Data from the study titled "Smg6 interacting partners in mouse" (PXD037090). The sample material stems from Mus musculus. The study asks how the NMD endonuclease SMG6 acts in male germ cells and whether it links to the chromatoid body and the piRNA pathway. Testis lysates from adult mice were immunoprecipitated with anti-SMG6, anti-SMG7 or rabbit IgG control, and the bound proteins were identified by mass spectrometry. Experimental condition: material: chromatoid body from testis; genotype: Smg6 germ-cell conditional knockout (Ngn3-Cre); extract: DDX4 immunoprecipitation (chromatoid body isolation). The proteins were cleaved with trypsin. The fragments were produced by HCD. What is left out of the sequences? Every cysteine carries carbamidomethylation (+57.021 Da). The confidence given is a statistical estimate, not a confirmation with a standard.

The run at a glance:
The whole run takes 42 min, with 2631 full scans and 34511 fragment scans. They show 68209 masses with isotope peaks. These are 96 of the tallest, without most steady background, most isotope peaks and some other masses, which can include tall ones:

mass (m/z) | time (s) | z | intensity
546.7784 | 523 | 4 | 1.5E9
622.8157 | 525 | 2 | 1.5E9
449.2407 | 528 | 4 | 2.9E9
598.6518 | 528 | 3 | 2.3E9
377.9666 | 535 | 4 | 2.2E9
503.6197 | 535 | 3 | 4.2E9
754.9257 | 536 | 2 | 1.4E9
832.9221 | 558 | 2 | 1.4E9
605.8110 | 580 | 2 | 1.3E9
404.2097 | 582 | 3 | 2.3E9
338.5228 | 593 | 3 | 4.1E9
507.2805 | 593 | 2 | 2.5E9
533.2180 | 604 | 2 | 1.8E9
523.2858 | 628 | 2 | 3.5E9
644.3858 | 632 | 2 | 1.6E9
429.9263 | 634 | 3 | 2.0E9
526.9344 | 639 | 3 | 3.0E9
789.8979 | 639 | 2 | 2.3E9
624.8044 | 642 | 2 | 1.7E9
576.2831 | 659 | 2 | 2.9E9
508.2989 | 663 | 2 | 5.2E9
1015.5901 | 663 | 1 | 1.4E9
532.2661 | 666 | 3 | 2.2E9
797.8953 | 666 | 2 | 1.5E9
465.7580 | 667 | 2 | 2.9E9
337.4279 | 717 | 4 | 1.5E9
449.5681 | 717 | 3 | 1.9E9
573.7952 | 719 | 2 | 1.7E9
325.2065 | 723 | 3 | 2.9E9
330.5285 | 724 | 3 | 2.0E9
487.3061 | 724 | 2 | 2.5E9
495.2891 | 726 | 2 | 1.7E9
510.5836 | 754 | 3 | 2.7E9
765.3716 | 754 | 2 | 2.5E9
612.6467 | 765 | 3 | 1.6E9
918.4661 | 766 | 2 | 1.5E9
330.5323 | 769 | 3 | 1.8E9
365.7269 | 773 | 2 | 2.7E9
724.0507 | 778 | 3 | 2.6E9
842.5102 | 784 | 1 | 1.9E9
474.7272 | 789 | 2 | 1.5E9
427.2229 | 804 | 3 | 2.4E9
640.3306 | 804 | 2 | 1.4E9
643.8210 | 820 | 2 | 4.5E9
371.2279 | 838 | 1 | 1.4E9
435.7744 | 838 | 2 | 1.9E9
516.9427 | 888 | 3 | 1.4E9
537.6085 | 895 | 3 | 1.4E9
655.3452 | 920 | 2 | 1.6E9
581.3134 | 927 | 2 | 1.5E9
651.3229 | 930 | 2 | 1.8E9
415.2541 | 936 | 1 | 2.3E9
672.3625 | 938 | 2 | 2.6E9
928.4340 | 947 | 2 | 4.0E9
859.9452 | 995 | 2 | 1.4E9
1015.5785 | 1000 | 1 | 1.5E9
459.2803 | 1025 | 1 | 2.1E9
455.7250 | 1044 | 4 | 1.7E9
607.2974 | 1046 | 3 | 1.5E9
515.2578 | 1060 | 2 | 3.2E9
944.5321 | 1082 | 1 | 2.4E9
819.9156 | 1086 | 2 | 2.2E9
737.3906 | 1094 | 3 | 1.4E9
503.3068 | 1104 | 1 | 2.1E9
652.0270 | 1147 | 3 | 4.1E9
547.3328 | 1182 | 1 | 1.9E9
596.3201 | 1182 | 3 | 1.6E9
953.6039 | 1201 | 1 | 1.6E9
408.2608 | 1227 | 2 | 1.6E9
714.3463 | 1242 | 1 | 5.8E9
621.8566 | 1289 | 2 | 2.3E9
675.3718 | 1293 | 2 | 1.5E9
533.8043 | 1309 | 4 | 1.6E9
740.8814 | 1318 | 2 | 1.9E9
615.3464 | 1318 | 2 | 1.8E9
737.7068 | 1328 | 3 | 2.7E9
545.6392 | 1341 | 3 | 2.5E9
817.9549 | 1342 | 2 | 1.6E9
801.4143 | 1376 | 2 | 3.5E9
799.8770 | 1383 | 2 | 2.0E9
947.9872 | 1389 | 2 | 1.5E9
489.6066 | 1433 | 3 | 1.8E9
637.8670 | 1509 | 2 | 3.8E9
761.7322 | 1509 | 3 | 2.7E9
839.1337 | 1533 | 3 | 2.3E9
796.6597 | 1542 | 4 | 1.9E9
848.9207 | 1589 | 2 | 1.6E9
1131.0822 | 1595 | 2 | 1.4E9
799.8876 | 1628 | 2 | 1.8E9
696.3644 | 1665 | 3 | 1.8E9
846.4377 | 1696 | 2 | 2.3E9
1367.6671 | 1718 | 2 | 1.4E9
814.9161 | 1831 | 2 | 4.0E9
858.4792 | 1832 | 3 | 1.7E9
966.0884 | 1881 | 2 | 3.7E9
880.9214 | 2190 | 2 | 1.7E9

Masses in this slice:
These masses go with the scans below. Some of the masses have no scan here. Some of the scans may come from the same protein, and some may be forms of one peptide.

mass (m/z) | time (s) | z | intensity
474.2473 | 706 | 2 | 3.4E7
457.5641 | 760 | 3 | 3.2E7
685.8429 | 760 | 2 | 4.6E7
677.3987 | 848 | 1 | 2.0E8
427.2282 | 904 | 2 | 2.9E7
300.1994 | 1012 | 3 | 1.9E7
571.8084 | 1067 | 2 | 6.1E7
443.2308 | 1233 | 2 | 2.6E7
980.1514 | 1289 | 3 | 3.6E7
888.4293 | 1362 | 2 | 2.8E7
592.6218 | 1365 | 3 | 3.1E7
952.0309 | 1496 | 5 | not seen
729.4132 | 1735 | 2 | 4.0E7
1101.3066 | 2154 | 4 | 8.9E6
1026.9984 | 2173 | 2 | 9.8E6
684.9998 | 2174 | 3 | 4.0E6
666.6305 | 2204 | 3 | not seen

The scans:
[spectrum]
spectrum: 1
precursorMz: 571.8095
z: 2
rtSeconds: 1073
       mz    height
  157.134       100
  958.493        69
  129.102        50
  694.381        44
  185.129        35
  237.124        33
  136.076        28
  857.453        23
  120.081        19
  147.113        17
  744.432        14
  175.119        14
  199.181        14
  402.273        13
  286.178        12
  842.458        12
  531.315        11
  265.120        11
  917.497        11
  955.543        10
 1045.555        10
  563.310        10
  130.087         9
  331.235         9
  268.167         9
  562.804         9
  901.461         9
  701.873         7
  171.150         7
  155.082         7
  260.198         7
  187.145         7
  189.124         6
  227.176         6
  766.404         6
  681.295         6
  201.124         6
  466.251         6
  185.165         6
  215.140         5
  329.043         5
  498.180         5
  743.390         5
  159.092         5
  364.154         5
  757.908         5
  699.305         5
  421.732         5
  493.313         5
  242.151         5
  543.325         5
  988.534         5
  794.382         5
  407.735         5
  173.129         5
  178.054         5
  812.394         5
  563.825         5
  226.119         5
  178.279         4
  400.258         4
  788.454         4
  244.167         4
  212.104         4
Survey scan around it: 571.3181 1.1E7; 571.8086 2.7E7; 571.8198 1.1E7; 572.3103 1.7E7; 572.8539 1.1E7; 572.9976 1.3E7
Matched peaks: 147.11 [y1]; 260.20 [y2]; 331.24 [y3]; 402.27 [y4]; 531.32 [y5]; 694.38 [y6]; 958.49 [y8]; 185.13 [b2]; 286.18 [b3]; 129.10 [y1-H2O]; 130.09 [y1-NH3]; 268.17 [b3-H2O]; 794.38 [b7-H2O]; 157.13 [a2]; 562.80 [precursor-H2O^2+]; 187.15 [IT-CO internal]; 215.14 [IT internal]; 237.12 [TY-CO internal]; 265.12 [TY internal]; 364.15 [YEA internal]; 136.08 [imm(Y)]; 563.31 [precursor-H2O^2+ M+1]
Best hit: AITYYEAALK
Conf.: confident
Source protein: Tetratricopeptide repeat protein 21B (Ttc21b, Q0HA38)

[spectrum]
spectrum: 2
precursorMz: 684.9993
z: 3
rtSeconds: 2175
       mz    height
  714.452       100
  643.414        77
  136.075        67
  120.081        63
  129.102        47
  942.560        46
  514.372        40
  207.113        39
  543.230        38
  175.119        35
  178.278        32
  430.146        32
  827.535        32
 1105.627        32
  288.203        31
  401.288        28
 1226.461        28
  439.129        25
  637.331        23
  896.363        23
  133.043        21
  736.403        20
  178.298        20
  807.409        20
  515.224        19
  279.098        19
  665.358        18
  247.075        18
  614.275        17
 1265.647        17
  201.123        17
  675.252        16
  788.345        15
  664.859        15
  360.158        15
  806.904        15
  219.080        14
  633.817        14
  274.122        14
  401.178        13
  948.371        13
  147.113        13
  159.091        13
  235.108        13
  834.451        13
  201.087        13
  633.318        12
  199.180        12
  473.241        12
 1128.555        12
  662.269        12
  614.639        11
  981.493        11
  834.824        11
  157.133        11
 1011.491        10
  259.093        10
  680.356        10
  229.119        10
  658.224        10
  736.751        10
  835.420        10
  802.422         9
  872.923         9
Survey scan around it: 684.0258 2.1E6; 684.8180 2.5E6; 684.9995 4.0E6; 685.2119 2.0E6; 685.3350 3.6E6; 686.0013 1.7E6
Matched peaks: 175.12 [y1]; 288.20 [y2]; 401.29 [y3]; 514.37 [y4]; 643.41 [y5]; 714.45 [y6]; 827.54 [y7]; 942.56 [y8]; 1105.63 [y9]; 1265.65 [y10]; 401.18 [b4]; 515.22 [b5]; 675.25 [b6]; 948.37 [b8]; 1226.46 [b10]; 658.22 [b6-NH3]; 201.09 [AE internal]; 201.12 [DL-CO internal]; 229.12 [DL internal]; 274.12 [CL internal]; 279.10 [YD internal]; 439.13 [CYD internal]; 133.04 [imm(C(cam))]; 136.08 [imm(Y)]
Best hit: SGQQNCLCYDLAELLLR
Conf.: confident
Source protein: Tetratricopeptide repeat protein 21B (Ttc21b, Q0HA38)
Likely interfering peptide: DMIILPEMVGSMVGVYNGK (3+), giving 147.11 [y1]; 247.08 [b2]; 360.16 [b3]; 473.24 [b4]; 637.33 [y6]; 736.40 [y7]; 1011.49 [y10]

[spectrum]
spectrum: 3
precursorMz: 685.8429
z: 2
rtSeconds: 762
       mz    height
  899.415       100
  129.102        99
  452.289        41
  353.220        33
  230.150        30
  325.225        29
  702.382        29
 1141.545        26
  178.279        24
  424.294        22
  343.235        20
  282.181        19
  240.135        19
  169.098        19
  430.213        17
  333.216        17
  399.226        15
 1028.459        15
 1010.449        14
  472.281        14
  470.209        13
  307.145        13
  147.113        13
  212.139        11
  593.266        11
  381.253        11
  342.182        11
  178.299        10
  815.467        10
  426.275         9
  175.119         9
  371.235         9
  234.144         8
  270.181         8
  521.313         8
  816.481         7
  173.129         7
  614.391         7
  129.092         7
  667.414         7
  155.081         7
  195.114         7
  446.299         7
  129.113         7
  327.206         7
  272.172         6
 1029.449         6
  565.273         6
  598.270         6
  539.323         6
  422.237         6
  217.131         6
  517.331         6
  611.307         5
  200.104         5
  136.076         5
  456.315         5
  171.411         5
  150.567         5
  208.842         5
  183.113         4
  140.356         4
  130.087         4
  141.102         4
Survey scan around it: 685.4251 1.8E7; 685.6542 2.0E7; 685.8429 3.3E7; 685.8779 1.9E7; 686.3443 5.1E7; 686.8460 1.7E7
Matched peaks: 147.11 [y1]; 307.15 [y2]; 470.21 [y3]; 598.27 [y4]; 899.42 [y7]; 1028.46 [y8]; 1141.55 [y9]; 230.15 [b2]; 343.24 [b3]; 472.28 [b4]; 129.10 [y1-H2O]; 130.09 [y1-NH3]; 1010.45 [y8-H2O]; 212.14 [b2-H2O]; 325.23 [b3-H2O]; 430.21 [PGFQ internal]; 136.08 [imm(Y)]
Best hit: TKLEPGFQYCK
Conf.: confident
Source protein: Tetratricopeptide repeat protein 21B (Ttc21b, Q0HA38)

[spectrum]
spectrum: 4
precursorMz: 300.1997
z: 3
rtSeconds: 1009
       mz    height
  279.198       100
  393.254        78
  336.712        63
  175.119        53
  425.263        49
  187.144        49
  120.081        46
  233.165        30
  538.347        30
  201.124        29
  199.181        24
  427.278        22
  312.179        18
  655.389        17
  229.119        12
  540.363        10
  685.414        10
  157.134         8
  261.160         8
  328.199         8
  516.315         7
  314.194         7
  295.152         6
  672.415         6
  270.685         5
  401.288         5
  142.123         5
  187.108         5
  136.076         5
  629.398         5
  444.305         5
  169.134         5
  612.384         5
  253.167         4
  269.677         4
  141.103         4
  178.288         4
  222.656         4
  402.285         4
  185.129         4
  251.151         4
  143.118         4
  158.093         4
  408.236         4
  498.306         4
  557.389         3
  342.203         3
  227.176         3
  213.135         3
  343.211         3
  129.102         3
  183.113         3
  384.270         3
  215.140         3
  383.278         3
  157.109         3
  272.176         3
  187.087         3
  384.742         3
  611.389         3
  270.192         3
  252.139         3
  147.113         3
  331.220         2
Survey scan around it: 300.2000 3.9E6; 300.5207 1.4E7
Matched peaks: 175.12 [y1]; 331.22 [y2]; 444.31 [y3]; 222.66 [y3^2+]; 557.39 [y4]; 279.20 [y4^2+]; 672.42 [y5]; 336.71 [y5^2+]; 393.25 [y6^2+]; 227.18 [b2]; 342.20 [b3]; 157.11 [y1-H2O]; 158.09 [y1-NH3]; 314.19 [y2-NH3]; 427.28 [y3-NH3]; 540.36 [y4-NH3]; 270.69 [y4-NH3^2+]; 655.39 [y5-NH3]; 328.20 [y5-NH3^2+]; 384.74 [y6-NH3^2+]; 199.18 [a2]; 201.12 [ID-CO internal]; 229.12 [ID internal]; 270.19 [LR internal]; 383.28 [LLR internal]; 498.31 [DLLR internal]
Best hit: LIDLLRR
Conf.: confident
Source protein: Tetratricopeptide repeat protein 21B (Ttc21b, Q0HA38)

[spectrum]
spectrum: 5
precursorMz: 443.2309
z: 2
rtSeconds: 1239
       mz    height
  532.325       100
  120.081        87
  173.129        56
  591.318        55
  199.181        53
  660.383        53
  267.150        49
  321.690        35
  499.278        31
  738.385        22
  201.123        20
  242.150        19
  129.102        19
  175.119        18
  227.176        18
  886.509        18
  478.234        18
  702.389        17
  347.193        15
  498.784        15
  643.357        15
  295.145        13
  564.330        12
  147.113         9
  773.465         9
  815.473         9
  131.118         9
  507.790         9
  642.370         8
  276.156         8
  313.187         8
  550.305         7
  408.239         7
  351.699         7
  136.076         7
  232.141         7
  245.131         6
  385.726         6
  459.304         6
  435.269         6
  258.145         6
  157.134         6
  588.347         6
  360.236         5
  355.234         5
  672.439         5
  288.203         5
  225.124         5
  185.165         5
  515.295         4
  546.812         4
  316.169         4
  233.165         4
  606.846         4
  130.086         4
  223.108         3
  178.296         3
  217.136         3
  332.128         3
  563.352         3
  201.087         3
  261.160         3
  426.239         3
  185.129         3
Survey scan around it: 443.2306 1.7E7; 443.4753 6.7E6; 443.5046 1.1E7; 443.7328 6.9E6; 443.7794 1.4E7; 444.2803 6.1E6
Matched peaks: 147.11 [y1]; 276.16 [y2]; 347.19 [y3]; 478.23 [y4]; 591.32 [y5]; 738.39 [y6]; 295.15 [b2]; 129.10 [y1-H2O]; 130.09 [y1-NH3]; 258.15 [y2-H2O]; 267.15 [a2]; 316.17 [LMA internal]; 332.13 [MAE internal]; 120.08 [imm(F)]
Best hit: FFLMAEK
Conf.: confident
Source protein: Tetratricopeptide repeat protein 21B (Ttc21b, Q0HA38)

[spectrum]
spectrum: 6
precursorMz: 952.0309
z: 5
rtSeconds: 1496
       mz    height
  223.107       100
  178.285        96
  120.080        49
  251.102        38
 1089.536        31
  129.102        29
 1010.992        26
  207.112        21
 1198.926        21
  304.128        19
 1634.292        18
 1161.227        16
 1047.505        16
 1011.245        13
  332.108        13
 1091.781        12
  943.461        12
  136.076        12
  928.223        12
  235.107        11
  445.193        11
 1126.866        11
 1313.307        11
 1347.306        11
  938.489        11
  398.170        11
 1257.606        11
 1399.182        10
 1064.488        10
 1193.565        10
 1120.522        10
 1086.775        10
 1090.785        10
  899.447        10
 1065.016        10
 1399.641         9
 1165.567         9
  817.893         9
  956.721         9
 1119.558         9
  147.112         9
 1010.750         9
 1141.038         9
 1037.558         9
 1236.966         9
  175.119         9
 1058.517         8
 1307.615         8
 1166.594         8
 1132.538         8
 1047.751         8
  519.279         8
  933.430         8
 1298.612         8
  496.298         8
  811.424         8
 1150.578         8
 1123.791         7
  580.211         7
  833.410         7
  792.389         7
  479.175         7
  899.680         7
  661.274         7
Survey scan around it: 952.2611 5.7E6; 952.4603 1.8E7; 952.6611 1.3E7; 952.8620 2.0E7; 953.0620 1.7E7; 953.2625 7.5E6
Matched peaks: no ion series assigned
Best hit: unidentified

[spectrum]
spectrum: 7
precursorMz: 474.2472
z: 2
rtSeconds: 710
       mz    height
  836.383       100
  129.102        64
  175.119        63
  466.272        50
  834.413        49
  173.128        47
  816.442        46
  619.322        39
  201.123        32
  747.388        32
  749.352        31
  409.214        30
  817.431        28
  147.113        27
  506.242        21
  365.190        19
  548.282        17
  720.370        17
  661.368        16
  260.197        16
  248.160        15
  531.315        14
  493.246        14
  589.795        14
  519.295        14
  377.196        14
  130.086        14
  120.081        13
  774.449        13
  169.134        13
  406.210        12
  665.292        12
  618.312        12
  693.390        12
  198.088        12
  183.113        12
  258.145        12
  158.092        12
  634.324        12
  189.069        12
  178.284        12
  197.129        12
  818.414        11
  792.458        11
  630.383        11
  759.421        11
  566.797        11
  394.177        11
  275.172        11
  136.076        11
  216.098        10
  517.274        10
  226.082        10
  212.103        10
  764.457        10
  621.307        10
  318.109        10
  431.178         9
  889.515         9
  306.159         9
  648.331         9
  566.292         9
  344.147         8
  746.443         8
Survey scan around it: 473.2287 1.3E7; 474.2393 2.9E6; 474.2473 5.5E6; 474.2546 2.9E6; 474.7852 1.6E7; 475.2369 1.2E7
Matched peaks: 147.11 [y1]; 260.20 [y2]; 531.32 [y5]; 630.38 [y6]; 759.42 [y7]; 816.44 [y8]; 189.07 [b2]; 318.11 [b3]; 129.10 [y1-H2O]; 130.09 [y1-NH3]
Best hit: MGEVAEAIK
Conf.: fairly confident
Source protein: Tetratricopeptide repeat protein 21B (Ttc21b, Q0HA38)
Likely interfering peptide: ISDDLMQK (2+), giving 201.12 [b2]; 275.17 [y2]; 406.21 [y3]; 431.18 [b4]; 519.30 [y4]; 634.32 [y5]; 749.35 [y6]; 836.38 [y7]

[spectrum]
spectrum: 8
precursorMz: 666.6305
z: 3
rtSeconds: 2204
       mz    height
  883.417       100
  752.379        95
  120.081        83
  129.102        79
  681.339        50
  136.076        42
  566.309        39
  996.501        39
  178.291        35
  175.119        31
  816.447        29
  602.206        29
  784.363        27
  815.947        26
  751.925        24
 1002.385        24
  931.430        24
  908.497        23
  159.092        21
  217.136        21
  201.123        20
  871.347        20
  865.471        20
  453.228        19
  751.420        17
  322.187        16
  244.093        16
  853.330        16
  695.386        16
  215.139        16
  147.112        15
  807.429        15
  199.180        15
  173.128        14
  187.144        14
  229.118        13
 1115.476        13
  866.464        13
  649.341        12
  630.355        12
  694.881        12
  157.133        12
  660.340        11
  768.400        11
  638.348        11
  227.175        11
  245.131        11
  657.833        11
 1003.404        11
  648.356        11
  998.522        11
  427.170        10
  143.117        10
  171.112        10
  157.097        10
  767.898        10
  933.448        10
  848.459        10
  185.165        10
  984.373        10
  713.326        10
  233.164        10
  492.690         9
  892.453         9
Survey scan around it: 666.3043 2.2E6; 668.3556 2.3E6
Matched peaks: 175.12 [y1]; 322.19 [y2]; 453.23 [y3]; 566.31 [y4]; 681.34 [y5]; 752.38 [y6]; 883.42 [y7]; 996.50 [y8]; 244.09 [b2]; 602.21 [b5]; 871.35 [b8]; 1002.39 [b9]; 1115.48 [b10]; 853.33 [b8-H2O]; 984.37 [b9-H2O]; 201.12 [DL-CO internal]; 217.14 [ML-CO internal]; 229.12 [DL internal]; 245.13 [ML internal]; 120.08 [imm(F)]
Best hit: DQDNEPATMLMADLMFR
Conf.: confident
Source protein: Tetratricopeptide repeat protein 21B (Ttc21b, Q0HA38)

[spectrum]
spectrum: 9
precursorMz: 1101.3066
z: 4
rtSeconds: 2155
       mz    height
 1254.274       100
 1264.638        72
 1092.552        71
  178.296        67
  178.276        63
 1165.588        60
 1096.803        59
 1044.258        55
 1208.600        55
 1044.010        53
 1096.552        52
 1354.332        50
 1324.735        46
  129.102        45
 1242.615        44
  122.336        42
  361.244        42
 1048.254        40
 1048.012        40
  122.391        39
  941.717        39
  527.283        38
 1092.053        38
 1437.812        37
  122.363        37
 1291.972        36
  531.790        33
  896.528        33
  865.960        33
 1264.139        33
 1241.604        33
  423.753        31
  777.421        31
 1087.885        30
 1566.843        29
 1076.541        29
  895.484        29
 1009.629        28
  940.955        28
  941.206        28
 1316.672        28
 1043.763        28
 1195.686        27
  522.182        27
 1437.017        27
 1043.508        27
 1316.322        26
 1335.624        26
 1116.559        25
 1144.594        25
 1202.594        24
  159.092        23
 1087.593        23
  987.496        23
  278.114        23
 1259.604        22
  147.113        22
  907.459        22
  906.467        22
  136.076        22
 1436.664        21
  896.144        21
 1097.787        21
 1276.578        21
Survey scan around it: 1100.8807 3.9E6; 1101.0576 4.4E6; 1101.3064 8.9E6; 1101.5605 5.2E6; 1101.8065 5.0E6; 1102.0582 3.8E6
Matched peaks: 423.75 [y7^2+]; 531.79 [y9^2+]; 865.96 [y16^2+]; 895.48 [y25^3+]; 1116.56 [y31^3+]; 1165.59 [y32^3+]; 1208.60 [y33^3+]; 1254.27 [y34^3+]; 1291.97 [y35^3+]; 527.28 [b5]; 777.42 [b7]; 906.47 [b8]; 1242.62 [b22^2+]; 1335.62 [b24^2+]; 1096.55 [precursor-NH3^4+]; 1096.80 [precursor-NH3^4+ M+1]
Best hit: VLQDAIHEFSGTCEELRVTIANADLALAQGDTDRALSMLR at M+2
Conf.: fairly confident
Source protein: Tetratricopeptide repeat protein 21B (Ttc21b, Q0HA38)

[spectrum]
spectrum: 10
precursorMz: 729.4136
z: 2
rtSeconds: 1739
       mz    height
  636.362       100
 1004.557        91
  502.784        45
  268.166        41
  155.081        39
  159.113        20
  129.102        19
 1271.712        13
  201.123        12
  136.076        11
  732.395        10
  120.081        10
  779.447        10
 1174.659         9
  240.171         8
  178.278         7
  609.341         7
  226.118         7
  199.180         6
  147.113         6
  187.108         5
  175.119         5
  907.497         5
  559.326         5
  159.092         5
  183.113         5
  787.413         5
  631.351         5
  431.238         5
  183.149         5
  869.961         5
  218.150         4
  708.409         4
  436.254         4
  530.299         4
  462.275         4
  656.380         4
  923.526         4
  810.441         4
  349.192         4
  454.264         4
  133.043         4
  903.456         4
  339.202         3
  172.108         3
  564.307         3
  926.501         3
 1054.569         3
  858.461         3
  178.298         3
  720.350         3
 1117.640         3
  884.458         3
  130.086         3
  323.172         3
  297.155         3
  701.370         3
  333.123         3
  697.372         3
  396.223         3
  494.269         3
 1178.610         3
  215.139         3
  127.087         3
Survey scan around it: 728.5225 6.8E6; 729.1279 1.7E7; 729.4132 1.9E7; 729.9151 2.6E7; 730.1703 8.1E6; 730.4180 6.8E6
Matched peaks: 147.11 [y1]; 218.15 [y2]; 349.19 [y3]; 462.28 [y4]; 609.34 [y5]; 708.41 [y6]; 779.45 [y7]; 907.50 [y8]; 1004.56 [y9]; 502.78 [y9^2+]; 1117.64 [y10]; 559.33 [y10^2+]; 1174.66 [y11]; 1271.71 [y12]; 636.36 [y12^2+]; 187.11 [b2]; 454.26 [b5]; 129.10 [y1-H2O]; 130.09 [y1-NH3]; 201.12 [y2-NH3]; 494.27 [y9-NH3^2+]; 323.17 [b4-H2O]; 436.25 [b5-H2O]; 732.40 [b8-H2O]; 159.11 [a2]; 127.09 [PG-CO internal]; 155.08 [PG internal]; 226.12 [PQ internal]; 268.17 [PGL internal]; 297.16 [PQA internal]; 339.20 [LPQ internal]; 396.22 [GLPQ internal]; 656.38 [PQAVFL internal]; 120.08 [imm(F)]
Best hit: SVPGLPQAVFLMAK
Conf.: confident
Source protein: Tetratricopeptide repeat protein 21B (Ttc21b, Q0HA38)

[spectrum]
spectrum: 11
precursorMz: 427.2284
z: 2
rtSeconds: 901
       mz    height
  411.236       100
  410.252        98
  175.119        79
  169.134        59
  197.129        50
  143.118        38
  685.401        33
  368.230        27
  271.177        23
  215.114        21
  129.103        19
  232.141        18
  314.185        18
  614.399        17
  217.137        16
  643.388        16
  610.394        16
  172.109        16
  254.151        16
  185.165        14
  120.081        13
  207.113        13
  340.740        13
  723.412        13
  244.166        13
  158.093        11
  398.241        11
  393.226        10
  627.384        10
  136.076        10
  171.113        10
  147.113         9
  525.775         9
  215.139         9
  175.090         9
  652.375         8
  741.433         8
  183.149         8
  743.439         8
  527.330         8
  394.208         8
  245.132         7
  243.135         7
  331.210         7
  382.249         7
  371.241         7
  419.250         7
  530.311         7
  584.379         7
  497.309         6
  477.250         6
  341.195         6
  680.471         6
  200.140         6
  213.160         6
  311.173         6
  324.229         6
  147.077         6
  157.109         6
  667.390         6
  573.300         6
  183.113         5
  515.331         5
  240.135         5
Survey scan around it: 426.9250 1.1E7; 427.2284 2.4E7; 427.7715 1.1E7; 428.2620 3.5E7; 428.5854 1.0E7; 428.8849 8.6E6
Matched peaks: 147.11 [y1]; 129.10 [y1-H2O]; 175.09 [a2]; 136.08 [imm(Y)]
Best hit: MADIYLK
Conf.: tentative
Source protein: Tetratricopeptide repeat protein 21B (Ttc21b, Q0HA38), if the peptide is right

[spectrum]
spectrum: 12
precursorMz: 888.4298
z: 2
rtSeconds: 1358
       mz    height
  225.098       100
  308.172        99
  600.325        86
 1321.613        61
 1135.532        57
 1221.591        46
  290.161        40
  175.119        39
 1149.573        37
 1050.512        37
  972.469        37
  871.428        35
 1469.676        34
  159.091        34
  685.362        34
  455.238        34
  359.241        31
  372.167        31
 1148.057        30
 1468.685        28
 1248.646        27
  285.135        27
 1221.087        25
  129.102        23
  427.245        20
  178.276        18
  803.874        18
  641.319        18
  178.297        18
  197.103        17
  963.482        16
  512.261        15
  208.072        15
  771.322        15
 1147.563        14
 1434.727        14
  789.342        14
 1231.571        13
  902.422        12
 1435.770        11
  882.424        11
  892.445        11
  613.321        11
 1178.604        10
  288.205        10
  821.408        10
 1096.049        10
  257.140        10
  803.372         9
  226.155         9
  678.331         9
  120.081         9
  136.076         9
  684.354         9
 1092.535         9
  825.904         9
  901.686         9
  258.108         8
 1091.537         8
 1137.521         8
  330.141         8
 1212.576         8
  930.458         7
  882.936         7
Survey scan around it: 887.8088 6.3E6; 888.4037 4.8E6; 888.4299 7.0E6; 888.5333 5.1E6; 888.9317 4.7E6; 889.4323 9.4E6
Matched peaks: 175.12 [y1]; 288.21 [y2]; 359.24 [y3]; 685.36 [y6]; 871.43 [y8]; 972.47 [y9]; 1135.53 [y10]; 1321.61 [y11]; 1468.69 [y12]; 803.37 [y13^2+]; 308.17 [b3]; 455.24 [b4]; 641.32 [b5]; 290.16 [b3-H2O]; 427.25 [a4]; 613.32 [a5]; 120.08 [imm(F)]; 136.08 [imm(Y)]; 159.09 [imm(W)]; 803.87 [y13^2+ M+1]; 1469.68 [y12 M+1]
Best hit: GLHFWYTGEPNDALR
Conf.: confident
Source protein: Tetratricopeptide repeat protein 21B (Ttc21b, Q0HA38)

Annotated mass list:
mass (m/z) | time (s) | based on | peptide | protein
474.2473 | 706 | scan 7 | MGEVAEAIK | Ttc21b
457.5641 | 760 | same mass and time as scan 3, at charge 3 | TKLEPGFQYCK | Ttc21b
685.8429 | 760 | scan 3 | TKLEPGFQYCK | Ttc21b
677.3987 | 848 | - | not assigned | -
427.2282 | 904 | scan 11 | MADIYLK (uncertain) | Ttc21b, if the peptide is right
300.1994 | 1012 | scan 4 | LIDLLRR | Ttc21b
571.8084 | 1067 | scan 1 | AITYYEAALK | Ttc21b
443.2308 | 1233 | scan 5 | FFLMAEK | Ttc21b
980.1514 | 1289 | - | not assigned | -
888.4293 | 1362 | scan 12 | GLHFWYTGEPNDALR | Ttc21b
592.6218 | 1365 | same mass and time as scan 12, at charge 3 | GLHFWYTGEPNDALR | Ttc21b
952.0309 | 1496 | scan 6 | not assigned | -
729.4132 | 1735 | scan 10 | SVPGLPQAVFLMAK | Ttc21b
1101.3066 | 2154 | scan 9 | VLQDAIHEFSGTCEELRVTIANADLALAQGDTDRALSMLR at M+2 | Ttc21b
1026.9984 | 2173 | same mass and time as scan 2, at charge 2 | SGQQNCLCYDLAELLLR | Ttc21b
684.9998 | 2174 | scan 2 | SGQQNCLCYDLAELLLR | Ttc21b
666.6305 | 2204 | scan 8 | DQDNEPATMLMADLMFR | Ttc21b

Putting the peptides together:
- Scans 1, 2, 3, 4, 5, 7, 8, 9, 10 and 12: 10 peptides of Tetratricopeptide repeat protein 21B (Ttc21b, Q0HA38). These scans cover residues 487-500, 576-584, 638-677, 774-800, 947-963, 991-997, 1007-1013 and 1018-1043 of its 1315 residues. Scan 11 may belong here too.